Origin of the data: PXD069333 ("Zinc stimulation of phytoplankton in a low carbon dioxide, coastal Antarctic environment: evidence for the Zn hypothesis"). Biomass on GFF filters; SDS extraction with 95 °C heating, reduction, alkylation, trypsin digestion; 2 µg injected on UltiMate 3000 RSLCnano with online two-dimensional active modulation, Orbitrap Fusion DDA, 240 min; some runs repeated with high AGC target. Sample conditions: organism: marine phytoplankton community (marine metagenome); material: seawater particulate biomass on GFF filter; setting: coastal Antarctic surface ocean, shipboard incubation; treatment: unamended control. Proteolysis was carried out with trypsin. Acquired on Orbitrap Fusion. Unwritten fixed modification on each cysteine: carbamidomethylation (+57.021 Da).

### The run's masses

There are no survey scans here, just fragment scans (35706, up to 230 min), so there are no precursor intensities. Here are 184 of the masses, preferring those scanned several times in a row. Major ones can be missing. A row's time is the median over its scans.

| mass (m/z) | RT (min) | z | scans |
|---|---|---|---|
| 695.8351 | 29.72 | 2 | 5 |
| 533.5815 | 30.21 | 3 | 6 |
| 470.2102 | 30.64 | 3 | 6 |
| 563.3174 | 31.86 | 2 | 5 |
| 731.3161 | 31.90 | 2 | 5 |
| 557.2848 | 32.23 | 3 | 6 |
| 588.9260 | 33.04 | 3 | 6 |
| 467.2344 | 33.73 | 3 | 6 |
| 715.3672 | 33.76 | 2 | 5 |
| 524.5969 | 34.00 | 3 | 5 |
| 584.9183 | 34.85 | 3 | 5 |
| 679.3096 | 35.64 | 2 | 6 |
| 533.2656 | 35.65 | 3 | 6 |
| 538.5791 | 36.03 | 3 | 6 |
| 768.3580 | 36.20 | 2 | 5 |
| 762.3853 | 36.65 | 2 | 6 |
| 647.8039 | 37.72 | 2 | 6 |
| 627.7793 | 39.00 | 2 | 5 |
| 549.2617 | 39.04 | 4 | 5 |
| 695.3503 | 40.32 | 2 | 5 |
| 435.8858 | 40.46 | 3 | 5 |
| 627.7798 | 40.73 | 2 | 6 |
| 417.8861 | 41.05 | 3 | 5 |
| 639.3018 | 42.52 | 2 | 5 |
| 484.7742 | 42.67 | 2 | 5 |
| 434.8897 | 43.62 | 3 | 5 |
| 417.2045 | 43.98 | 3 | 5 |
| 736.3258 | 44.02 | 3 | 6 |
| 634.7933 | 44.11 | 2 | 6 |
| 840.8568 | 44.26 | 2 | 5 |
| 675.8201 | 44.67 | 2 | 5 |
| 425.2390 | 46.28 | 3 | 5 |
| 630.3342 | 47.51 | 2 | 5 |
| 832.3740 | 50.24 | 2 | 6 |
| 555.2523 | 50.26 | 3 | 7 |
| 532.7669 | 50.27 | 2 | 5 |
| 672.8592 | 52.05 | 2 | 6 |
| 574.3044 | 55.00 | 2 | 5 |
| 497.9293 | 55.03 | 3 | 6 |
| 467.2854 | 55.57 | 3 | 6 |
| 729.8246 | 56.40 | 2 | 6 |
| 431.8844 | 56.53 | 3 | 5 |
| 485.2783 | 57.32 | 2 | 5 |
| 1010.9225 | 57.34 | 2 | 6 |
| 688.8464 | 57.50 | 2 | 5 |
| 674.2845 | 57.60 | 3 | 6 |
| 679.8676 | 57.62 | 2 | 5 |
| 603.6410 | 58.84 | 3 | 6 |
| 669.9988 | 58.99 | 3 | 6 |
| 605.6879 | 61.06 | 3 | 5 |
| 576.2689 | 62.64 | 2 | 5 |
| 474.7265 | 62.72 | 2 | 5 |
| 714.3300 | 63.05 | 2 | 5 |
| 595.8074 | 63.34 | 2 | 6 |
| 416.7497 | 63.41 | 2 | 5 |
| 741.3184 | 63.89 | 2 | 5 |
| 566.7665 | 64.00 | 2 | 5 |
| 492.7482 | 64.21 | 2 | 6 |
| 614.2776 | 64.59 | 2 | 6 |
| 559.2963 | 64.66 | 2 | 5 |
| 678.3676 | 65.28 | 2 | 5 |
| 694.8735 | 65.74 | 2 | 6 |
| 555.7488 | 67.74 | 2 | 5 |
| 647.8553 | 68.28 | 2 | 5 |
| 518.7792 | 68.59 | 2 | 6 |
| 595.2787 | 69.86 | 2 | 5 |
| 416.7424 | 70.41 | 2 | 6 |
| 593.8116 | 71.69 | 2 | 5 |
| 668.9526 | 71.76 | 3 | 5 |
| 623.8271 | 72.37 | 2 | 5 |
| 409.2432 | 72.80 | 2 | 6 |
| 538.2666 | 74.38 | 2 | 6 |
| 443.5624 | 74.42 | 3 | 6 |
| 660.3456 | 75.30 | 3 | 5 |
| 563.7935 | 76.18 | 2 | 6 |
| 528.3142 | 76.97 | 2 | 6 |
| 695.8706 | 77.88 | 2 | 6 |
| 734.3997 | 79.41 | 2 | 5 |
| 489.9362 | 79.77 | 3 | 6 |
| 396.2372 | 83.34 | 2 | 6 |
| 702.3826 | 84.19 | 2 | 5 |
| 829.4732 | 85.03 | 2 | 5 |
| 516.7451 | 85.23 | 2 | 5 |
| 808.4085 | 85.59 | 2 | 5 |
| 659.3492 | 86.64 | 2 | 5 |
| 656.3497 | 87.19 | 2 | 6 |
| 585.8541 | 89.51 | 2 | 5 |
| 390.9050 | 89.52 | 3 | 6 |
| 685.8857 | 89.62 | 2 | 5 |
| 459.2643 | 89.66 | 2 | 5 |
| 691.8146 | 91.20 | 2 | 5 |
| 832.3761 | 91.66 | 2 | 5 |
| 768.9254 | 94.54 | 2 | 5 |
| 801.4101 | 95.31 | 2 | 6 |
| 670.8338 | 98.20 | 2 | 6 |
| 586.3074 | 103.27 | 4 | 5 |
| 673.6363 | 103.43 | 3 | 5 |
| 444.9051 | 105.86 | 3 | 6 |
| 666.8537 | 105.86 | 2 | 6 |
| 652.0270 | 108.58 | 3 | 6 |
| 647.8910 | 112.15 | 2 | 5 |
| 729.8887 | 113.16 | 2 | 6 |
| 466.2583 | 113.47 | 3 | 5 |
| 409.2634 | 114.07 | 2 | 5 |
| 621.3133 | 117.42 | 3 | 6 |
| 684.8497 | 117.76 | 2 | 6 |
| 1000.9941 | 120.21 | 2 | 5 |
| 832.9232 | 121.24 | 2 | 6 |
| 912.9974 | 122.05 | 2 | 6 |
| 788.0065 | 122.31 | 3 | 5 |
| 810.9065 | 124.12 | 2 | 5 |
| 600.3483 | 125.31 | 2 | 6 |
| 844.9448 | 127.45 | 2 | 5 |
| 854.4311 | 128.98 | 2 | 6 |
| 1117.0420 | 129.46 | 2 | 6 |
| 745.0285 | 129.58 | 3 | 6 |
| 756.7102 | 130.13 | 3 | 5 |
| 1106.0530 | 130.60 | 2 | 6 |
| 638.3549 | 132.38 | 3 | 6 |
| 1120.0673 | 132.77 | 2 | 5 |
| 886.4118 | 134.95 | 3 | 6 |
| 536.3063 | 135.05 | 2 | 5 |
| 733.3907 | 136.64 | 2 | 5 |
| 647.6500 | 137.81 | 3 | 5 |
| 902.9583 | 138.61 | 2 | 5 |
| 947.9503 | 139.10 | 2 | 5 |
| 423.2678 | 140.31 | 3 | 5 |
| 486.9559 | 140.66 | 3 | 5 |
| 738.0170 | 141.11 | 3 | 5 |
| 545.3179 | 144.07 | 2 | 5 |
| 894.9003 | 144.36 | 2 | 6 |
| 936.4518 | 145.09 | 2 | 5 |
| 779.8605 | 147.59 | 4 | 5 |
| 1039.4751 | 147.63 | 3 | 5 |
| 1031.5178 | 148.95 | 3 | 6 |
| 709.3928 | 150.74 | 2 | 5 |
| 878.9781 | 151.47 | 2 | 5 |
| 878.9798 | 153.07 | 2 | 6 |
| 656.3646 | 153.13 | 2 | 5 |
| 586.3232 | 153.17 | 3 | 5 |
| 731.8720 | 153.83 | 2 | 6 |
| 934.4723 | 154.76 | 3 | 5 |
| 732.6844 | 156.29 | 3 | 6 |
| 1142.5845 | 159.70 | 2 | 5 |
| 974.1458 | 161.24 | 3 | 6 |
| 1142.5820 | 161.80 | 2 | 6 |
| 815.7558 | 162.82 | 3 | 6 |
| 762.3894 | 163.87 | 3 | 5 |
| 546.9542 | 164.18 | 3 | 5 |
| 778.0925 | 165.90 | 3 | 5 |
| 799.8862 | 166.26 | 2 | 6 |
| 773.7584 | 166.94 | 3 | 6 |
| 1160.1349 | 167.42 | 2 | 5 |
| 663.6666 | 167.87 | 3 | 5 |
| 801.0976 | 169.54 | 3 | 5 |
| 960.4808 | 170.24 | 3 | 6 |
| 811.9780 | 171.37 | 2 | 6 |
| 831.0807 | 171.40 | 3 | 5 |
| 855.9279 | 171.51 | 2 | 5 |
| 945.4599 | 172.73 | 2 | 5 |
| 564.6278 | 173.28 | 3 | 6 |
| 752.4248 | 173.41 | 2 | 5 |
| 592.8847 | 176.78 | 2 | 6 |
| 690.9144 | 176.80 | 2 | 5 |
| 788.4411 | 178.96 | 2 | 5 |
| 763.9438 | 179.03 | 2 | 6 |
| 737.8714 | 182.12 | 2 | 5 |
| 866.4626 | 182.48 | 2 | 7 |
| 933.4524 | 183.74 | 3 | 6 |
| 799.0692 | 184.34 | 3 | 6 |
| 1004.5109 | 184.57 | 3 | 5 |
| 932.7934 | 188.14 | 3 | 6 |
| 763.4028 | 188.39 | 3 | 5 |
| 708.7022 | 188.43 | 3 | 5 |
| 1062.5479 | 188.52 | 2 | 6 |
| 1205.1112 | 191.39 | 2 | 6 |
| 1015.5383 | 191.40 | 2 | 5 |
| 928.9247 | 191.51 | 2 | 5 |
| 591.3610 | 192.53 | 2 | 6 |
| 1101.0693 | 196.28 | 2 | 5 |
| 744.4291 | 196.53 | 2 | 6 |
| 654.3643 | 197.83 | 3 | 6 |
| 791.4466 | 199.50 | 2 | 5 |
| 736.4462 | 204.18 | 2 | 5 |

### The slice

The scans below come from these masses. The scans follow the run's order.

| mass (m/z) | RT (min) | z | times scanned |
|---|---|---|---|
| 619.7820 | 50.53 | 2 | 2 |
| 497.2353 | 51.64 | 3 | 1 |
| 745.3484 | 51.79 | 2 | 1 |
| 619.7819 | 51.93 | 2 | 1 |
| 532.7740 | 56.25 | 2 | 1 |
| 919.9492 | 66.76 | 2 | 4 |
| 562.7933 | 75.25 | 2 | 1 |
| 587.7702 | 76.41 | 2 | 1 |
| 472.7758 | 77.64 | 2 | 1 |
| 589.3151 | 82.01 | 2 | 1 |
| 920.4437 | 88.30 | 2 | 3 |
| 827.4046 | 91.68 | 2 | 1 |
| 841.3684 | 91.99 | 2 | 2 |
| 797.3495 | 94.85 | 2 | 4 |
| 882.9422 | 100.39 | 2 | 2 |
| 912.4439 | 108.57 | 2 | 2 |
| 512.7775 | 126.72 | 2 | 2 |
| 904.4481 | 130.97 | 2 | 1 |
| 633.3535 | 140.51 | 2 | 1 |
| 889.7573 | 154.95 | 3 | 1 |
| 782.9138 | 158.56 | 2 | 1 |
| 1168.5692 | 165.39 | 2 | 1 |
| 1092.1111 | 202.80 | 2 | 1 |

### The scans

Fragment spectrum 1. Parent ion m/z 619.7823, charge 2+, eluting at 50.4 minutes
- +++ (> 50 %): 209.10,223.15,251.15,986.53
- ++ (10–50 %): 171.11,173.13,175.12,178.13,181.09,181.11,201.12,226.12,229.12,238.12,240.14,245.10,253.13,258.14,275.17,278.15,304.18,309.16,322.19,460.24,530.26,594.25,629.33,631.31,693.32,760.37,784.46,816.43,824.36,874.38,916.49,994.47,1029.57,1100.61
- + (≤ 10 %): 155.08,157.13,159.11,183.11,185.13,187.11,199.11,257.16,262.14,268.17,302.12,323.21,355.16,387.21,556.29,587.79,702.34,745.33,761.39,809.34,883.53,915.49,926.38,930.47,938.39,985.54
Proposed peptides:
1) M[Oxidation]PGIMVGM[Oxidation]DQK 0.90
Labelled peaks:
  181.09 b2-CH4SO
  238.12 b3-CH4SO
  245.10 b2
  257.16 y2-H2O
  258.14 y2-NH3
  275.17 y2
  302.12 b3
  530.26 y5-CH4SO
  587.79 precursor-CH4SO++
  594.25 y5
  629.33 y6-CH4SO
  693.32 y6
  760.37 y7-CH4SO
  824.36 y7
  930.47 y9-CH4SO
  994.47 y9

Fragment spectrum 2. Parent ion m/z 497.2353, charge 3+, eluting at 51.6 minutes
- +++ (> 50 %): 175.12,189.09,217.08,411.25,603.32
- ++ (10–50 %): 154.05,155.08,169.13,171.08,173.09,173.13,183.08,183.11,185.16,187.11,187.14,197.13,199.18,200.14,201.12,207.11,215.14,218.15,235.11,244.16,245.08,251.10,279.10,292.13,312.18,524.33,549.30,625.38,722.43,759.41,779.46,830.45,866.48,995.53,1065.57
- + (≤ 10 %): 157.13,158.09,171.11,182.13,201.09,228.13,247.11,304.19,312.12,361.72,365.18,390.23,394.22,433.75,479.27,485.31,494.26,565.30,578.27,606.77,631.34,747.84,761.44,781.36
Proposed peptides: no peptide assigned

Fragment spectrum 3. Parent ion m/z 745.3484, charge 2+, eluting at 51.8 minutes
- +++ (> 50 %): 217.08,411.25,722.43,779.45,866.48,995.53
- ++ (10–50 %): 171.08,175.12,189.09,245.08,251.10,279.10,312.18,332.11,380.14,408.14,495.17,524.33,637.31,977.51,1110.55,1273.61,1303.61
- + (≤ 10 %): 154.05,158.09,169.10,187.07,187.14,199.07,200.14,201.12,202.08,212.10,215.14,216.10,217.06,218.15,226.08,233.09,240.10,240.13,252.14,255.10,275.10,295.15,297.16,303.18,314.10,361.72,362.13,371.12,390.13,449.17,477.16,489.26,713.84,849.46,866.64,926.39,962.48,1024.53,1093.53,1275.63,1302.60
Proposed peptides: unknown

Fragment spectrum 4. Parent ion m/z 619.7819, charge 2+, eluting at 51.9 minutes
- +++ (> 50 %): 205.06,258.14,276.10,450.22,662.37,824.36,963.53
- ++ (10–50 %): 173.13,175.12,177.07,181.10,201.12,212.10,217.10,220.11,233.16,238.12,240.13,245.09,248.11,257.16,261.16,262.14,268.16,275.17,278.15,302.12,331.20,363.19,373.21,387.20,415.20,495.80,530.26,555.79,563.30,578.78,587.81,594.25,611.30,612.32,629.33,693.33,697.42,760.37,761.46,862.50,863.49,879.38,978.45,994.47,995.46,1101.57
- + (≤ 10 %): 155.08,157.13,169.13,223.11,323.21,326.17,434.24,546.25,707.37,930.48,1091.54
The same precursor as scan 1, but 2 min later. Recurring here: that scan's b2, b3, y2, y5, y6, y7 and y9.
Proposed peptides:
1) M[Oxidation]PGIMVGM[Oxidation]DQK 0.98
Labelled peaks:
  181.10 b2-CH4SO
  217.10 a2
  238.12 b3-CH4SO
  245.09 b2
  257.16 y2-H2O
  258.14 y2-NH3
  268.16 int(PGI)
  275.17 y2
  302.12 b3
  387.20 a4
  415.20 b4
  530.26 y5-CH4SO
  594.25 y5
  629.33 y6-CH4SO
  693.33 y6
  760.37 y7-CH4SO
  824.36 y7
  994.47 y9
  1091.54 y10

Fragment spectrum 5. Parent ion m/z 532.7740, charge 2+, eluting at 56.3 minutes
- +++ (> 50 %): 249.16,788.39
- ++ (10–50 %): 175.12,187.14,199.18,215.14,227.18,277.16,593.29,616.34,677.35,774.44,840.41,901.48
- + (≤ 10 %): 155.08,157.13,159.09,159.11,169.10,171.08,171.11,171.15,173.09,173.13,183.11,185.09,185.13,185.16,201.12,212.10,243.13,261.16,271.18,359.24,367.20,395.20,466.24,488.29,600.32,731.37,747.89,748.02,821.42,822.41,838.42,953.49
Proposed peptides: no confident match

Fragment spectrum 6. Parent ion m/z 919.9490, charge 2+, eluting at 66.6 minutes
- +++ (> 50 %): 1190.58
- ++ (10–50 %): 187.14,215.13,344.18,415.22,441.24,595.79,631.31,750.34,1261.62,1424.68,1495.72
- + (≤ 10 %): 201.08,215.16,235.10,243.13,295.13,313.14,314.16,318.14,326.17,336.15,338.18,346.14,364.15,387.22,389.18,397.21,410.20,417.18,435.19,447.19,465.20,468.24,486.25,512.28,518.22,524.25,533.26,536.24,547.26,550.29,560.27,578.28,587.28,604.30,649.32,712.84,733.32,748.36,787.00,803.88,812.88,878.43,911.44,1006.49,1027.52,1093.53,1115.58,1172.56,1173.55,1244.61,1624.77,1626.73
Proposed peptides:
1) TIEAYAPSQKPEGERY 0.99
Labelled peaks:
  243.13 int(IE)
  326.17 b3-H2O
  338.18 y2
  344.18 b3
  346.14 int(EAY-H2O)
  364.15 int(EAY)
  397.21 b4-H2O
  415.22 b4
  435.19 int(EAYA)
  441.24 int(PSQK)
  524.25 y4
  547.26 y9++
  550.29 a5
  560.27 b5-H2O
  578.28 b5
  587.28 y10-NH3++
  595.79 y10++
  631.31 y11++
  649.32 b6
  712.84 y12++
  733.32 y6-NH3
  748.36 y13++
  750.34 y6
  803.88 y14-H2O++
  812.88 y14++
  878.43 y7
  911.44 precursor-NH3++
  1006.49 y8
  1093.53 y9
  1172.56 y10-H2O
  1173.55 y10-NH3
  1190.58 y10
  1261.62 y11
  1424.68 y12
  1495.72 y13
  1624.77 y14

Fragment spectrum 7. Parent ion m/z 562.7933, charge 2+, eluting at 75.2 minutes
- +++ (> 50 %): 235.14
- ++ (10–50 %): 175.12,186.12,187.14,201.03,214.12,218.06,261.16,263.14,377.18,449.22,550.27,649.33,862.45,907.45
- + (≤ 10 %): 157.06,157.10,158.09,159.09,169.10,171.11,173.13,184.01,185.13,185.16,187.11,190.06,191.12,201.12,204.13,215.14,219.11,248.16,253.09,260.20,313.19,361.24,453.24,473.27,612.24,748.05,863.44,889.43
Proposed peptides:
1) YVNVVTGMGGK 0.99
Labelled peaks:
  173.13 int(VT-CO)
  186.12 y2-H2O
  187.11 y2-NH3
  201.12 int(VT)
  204.13 y2
  214.12 int(VN)
  235.14 a2
  261.16 y3
  263.14 b2
  313.19 int(VNV)
  377.18 b3
  449.22 y5
  550.27 y6
  649.33 y7
  862.45 y9

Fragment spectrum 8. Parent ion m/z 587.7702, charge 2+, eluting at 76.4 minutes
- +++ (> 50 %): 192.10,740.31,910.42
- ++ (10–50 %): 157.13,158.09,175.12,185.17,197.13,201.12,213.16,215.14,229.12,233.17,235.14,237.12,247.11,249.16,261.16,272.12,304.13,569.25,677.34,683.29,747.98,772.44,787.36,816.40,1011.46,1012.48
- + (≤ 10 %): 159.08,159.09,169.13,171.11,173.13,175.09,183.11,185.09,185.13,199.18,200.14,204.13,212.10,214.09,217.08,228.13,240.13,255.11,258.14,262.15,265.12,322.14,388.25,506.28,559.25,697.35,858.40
Proposed peptides:
1) YTGIGNCFSR 0.99
Labelled peaks:
  158.09 y1-NH3
  175.12 y1
  228.13 int(GIG)
  237.12 a2
  247.11 b2-H2O
  262.15 y2
  265.12 b2
  304.13 b3-H2O
  322.14 b3
  569.25 y4
  683.29 y5
  740.31 y6
  910.42 y8
  1011.46 y9

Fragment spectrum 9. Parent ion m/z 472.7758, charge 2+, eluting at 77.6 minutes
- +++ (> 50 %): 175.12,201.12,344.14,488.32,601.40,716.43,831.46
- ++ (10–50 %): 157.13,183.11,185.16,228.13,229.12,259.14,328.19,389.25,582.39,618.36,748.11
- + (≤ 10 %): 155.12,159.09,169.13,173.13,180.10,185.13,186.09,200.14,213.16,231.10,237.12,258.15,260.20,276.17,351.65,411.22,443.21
Proposed peptides:
1) IDDIVLTR 0.99
Labelled peaks:
  175.12 y1
  185.16 int(IV-CO)
  201.12 a2
  213.16 int(IV)
  229.12 b2
  259.14 y2-NH3
  276.17 y2
  328.19 int(DIV)
  344.14 b3
  389.25 y3
  443.21 int(DDIV)
  488.32 y4
  601.40 y5
  716.43 y6
  831.46 y7

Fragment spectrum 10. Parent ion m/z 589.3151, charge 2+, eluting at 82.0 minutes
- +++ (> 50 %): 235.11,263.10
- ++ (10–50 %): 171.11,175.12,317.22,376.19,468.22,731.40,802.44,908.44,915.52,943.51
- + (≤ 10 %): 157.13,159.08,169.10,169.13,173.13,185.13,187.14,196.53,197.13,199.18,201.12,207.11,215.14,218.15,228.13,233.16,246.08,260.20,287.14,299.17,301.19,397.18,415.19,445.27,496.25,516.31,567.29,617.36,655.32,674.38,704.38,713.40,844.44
Proposed peptides:
1) DFLAGGTAGAVAK 0.99
Labelled peaks:
  157.13 int(LA-CO)
  159.08 int(GT)
  171.11 int(AV)
  185.13 int(LA)
  201.12 y2-NH3
  218.15 y2
  228.13 int(GAV)
  235.11 a2
  263.10 b2
  299.17 int(LAGG)
  317.22 y3
  376.19 b3
  445.27 y5
  516.31 y6
  617.36 y7
  674.38 y8
  713.40 y9-H2O
  731.40 y9
  802.44 y10
  915.52 y11

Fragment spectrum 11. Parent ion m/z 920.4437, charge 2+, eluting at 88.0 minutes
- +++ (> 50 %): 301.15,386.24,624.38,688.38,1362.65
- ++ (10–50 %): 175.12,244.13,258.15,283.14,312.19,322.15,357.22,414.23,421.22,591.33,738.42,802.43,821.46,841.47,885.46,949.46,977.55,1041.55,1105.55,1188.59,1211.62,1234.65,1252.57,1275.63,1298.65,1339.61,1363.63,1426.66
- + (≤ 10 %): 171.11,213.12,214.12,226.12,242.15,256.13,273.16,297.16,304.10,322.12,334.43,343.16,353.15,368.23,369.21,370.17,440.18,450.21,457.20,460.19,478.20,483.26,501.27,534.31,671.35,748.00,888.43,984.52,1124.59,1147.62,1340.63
Proposed peptides:
1) SGVGISSM[Dioxidation]GVMNPGLVM[Oxidation]R 0.50
2) SGVGISSMGVM[Dioxidation]NPGLVM[Oxidation]R 0.35
Labelled peaks, taking the likeliest candidate:
  175.12 y1
  214.12 int(GVG)
  226.12 b3-H2O
  244.13 b3
  273.16 a4
  283.14 b4-H2O
  301.15 b4
  322.15 y2
  357.22 y3-CH4SO
  386.24 a5
  414.23 b5
  421.22 y3
  483.26 b6-H2O
  501.27 b6
  534.31 y4
  591.33 y5
  624.38 y6-CH4SO
  671.35 y6-NH3
  688.38 y6
  738.42 y7-CH4SO
  802.43 y7
  1188.59 y11-CH4SO
  1252.57 y11
  1339.61 y12
  1362.65 y13-CH4SO
  1426.66 y13

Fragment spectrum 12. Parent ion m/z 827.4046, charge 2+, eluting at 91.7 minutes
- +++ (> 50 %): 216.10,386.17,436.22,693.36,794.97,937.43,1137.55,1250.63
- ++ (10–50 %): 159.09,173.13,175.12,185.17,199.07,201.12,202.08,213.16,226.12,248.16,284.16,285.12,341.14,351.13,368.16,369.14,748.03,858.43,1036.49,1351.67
Proposed peptides:
1) TNSTLTVEDSGIGMTK 0.75
2) other 0.25
Labelled peaks:
  173.13 int(TV-CO)
  199.07 b2-NH3
  201.12 int(TV)
  202.08 int(NS)
  216.10 b2
  248.16 y2
  285.12 b3-H2O
  386.17 b4-H2O
  436.22 y4
  693.36 y7
  937.43 y9
  1036.49 y10
  1137.55 y11
  1250.63 y12
  1351.67 y13

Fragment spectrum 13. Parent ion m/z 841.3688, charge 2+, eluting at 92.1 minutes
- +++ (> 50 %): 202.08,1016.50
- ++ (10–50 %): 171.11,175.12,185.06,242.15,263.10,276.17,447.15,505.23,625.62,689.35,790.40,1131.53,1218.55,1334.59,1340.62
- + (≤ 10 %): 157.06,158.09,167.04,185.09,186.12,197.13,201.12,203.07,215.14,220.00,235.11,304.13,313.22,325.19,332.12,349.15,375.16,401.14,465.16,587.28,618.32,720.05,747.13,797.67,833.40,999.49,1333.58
Proposed peptides:
1) SNFDSDPETALNDTR 0.99
Labelled peaks:
  158.09 y1-NH3
  175.12 y1
  185.06 b2-NH3
  202.08 b2
  203.07 int(DS)
  235.11 int(FD-CO)
  263.10 int(FD)
  276.17 y2
  332.12 b3-NH3
  349.15 b3
  447.15 b4-NH3
  465.16 int(FDSD)
  505.23 y4
  618.32 y5
  689.35 y6
  790.40 y7
  1016.50 y9
  1131.53 y10
  1218.55 y11
  1333.58 y12

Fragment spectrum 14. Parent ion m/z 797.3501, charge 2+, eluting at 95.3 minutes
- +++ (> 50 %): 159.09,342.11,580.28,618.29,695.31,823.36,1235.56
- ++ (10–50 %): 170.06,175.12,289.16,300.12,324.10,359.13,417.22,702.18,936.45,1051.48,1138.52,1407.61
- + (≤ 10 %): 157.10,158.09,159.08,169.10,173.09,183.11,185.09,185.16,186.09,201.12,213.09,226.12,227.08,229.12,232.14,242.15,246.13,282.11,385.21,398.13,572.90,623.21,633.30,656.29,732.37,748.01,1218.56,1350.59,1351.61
Proposed peptides:
1) WGDPSDLQDYQGGR 0.99
Labelled peaks:
  157.10 int(PS-CO)
  158.09 y1-NH3
  159.09 W immonium
  175.12 y1
  185.09 int(PS)
  186.09 int(QG)
  201.12 int(DL-CO)
  213.09 int(DP)
  229.12 int(DL)
  232.14 y2
  242.15 int(LQ)
  282.11 int(DPS-H2O)
  289.16 y3
  300.12 int(DPS)
  359.13 b3
  417.22 y4
  580.28 y5
  618.29 y11++
  656.29 int(PSDLQD)
  695.31 y6
  823.36 y7
  936.45 y8
  1051.48 y9
  1138.52 y10
  1235.56 y11
  1350.59 y12
  1351.61 y12 M+1
  1407.61 y13

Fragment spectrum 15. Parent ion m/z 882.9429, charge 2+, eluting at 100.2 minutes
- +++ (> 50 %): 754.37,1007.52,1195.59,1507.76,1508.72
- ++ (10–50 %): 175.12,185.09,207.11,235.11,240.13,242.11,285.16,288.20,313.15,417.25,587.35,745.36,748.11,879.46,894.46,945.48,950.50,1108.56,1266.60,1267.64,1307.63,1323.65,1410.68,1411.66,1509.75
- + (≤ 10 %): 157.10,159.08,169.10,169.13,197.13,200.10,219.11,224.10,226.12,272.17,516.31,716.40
Proposed peptides:
1) ASVPSGASTGAYEAVELR 0.99
Labelled peaks:
  157.10 int(PS-CO)
  159.08 b2
  169.13 int(VP-CO)
  175.12 y1
  185.09 int(PS)
  197.13 int(VP)
  207.11 int(AY-CO)
  224.10 int(PSG-H2O)
  235.11 int(AY)
  240.13 b3-H2O
  242.11 int(PSG)
  288.20 y2
  313.15 int(PSGA)
  417.25 y3
  516.31 y4
  587.35 y5
  716.40 y6
  745.36 y15-H2O++
  754.37 y15++
  879.46 y7
  950.50 y8
  1007.52 y9
  1108.56 y10
  1195.59 y11
  1323.65 y13
  1410.68 y14
  1507.76 y15

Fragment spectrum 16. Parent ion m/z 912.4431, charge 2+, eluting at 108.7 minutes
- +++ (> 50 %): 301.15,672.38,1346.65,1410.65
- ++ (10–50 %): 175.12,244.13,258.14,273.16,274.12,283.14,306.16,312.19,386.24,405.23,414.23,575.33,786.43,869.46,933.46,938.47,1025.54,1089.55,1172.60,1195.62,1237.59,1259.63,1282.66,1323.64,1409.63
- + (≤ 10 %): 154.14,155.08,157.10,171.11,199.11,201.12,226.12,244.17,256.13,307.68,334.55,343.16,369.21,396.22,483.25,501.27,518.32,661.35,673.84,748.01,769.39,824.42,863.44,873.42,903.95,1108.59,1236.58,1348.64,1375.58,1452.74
Proposed peptides:
1) SGVGISSM[Oxidation]GVM[Oxidation]NPGLVMR 0.99
Labelled peaks:
  155.08 int(PG)
  157.10 int(GV)
  171.11 int(GI)
  175.12 y1
  201.12 int(IS)
  226.12 b3-H2O
  244.13 b3
  258.14 int(GIS)
  273.16 a4
  283.14 b4-H2O
  301.15 b4
  306.16 y2
  386.24 a5
  396.22 b5-H2O
  405.23 y3
  414.23 b5
  483.25 b6-H2O
  501.27 b6
  518.32 y4
  575.33 y5
  672.38 y6
  786.43 y7
  933.46 y8
  1089.55 y10
  1236.58 y11
  1259.63 y12-CH4SO
  1346.65 y13-CH4SO
  1410.65 y13

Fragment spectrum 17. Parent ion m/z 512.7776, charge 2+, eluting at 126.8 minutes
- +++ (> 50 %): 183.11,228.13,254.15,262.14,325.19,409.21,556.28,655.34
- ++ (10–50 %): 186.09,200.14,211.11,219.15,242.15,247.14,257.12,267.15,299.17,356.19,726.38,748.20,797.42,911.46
Proposed peptides:
1) LNAAVFFDK 0.99
Labelled peaks:
  186.09 int(NA)
  200.14 a2
  211.11 b2-NH3
  219.15 int(VF-CO)
  228.13 b2
  242.15 int(AAV)
  247.14 int(VF)
  257.12 int(NAA)
  262.14 y2
  299.17 b3
  356.19 int(NAAV)
  409.21 y3
  556.28 y4
  655.34 y5
  726.38 y6
  797.42 y7
  911.46 y8

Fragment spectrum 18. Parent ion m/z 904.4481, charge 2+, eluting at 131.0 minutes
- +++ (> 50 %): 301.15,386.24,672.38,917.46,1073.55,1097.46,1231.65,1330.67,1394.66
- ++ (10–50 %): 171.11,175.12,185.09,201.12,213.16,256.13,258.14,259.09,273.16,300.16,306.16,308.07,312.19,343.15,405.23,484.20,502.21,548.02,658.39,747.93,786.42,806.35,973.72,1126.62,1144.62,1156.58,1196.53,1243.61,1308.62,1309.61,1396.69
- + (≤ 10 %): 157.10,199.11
Relative to scan 16, the neutral mass is about 15.99 Da lighter. Shared peaks include scan 16's b4, y1, y2, y3, y6 and y7. Shifted by that mass: that scan's y8 to 917.46, y10 to 1073.55, y13 to 1394.66.
Proposed peptides:
1) SGVGISSM[Oxidation]GVMNPGLVMR 0.99
Labelled peaks:
  175.12 y1
  258.14 int(GIS)
  273.16 a4
  301.15 b4
  306.16 y2
  405.23 y3
  672.38 y6
  786.42 y7
  917.46 y8
  1073.55 y10
  1394.66 y13

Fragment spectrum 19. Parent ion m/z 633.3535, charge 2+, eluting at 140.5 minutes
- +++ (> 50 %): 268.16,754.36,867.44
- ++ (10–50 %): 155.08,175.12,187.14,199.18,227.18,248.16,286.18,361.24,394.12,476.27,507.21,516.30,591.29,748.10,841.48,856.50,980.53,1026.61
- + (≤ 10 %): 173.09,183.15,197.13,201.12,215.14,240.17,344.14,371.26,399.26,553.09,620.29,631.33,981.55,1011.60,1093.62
Proposed peptides:
1) ATLIIYDDLTK 0.99
Labelled peaks:
  155.08 b2-H2O
  173.09 b2
  187.14 int(TL-CO)
  197.13 int(TL-H2O)
  199.18 int(LI-CO)
  215.14 int(TL)
  227.18 int(LI)
  248.16 y2
  268.16 b3-H2O
  286.18 b3
  361.24 y3
  371.26 a4
  394.12 int(YDD)
  399.26 b4
  476.27 y4
  507.21 int(IYDD)
  591.29 y5
  754.36 y6
  867.44 y7
  980.53 y8
  1093.62 y9

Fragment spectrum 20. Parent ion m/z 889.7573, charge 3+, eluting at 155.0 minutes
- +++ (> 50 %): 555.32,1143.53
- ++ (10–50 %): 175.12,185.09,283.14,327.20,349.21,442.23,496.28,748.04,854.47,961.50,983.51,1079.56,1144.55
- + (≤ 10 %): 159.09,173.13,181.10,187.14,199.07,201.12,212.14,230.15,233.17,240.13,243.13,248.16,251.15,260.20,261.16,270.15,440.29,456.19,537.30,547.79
Proposed peptides: unassigned

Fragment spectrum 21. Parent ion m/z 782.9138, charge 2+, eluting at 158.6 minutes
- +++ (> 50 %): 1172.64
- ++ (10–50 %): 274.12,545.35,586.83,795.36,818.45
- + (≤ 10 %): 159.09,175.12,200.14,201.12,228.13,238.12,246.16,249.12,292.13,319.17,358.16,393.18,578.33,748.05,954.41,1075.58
Proposed peptides:
1) GSFTPGTVCILLSGR 0.99
Labelled peaks:
  175.12 y1
  201.12 int(TV)
  249.12 int(FT)
  274.12 b3-H2O
  292.13 b3
  319.17 y3
  393.18 b4
  545.35 y5
  586.83 y11++
  818.45 y7
  1075.58 y10
  1172.64 y11

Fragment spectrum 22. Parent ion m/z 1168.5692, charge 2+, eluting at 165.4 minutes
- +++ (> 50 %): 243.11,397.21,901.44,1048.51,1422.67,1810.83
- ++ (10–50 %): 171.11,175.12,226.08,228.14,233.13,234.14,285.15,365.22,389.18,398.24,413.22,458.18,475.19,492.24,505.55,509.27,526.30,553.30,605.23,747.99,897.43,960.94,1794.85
Proposed peptides:
1) IGINQPYQSTWFANYGVYSK 0.90
Labelled peaks:
  171.11 b2
  228.14 int(IN)
  234.14 y2
  243.11 int(NQ)
  285.15 int(GIN)
  389.18 int(QPY)
  397.21 y3
  398.24 b4
  509.27 b5-NH3
  526.30 b5
  553.30 y5
  901.44 y8
  960.94 y16-H2O++
  1048.51 y9
  1422.67 y12
  1810.83 y15

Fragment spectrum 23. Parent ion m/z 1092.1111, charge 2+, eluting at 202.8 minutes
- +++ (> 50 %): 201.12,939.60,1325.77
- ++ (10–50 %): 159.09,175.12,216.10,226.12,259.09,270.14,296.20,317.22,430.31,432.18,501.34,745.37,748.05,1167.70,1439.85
Proposed peptides:
1) ISLSSQELSADLPDLLALGIK 0.90
Labelled peaks:
  201.12 b2
  216.10 int(SQ)
  296.20 b3-H2O
  317.22 y3
  430.31 y4
  432.18 int(SSQE)
  501.34 y5
  745.37 b7
  939.60 y9
  1167.70 y11
  1325.77 y13

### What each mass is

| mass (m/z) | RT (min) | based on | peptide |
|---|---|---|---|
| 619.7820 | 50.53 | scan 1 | M[Oxidation]PGIMVGM[Oxidation]DQK |
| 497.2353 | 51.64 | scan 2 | unlabelled |
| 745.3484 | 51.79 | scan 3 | unlabelled |
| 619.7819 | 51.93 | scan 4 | M[Oxidation]PGIMVGM[Oxidation]DQK |
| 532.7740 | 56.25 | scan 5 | unlabelled |
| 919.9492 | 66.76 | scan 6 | TIEAYAPSQKPEGERY |
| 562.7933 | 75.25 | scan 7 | YVNVVTGMGGK |
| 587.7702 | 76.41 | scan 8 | YTGIGNCFSR |
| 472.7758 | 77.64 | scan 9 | IDDIVLTR |
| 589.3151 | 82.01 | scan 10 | DFLAGGTAGAVAK |
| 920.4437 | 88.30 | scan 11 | SGVGISSM[Dioxidation]GVMNPGLVM[Oxidation]R (site uncertain) |
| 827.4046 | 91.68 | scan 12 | TNSTLTVEDSGIGMTK (uncertain) |
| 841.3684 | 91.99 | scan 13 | SNFDSDPETALNDTR |
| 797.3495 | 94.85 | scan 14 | WGDPSDLQDYQGGR |
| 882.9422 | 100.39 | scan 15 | ASVPSGASTGAYEAVELR |
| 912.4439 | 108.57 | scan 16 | SGVGISSM[Oxidation]GVM[Oxidation]NPGLVMR |
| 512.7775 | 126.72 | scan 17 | LNAAVFFDK |
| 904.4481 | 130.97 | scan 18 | SGVGISSM[Oxidation]GVMNPGLVMR |
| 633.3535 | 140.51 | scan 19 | ATLIIYDDLTK |
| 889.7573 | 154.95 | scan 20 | unlabelled |
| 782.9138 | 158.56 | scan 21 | GSFTPGTVCILLSGR |
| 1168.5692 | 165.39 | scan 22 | IGINQPYQSTWFANYGVYSK |
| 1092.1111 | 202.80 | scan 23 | ISLSSQELSADLPDLLALGIK |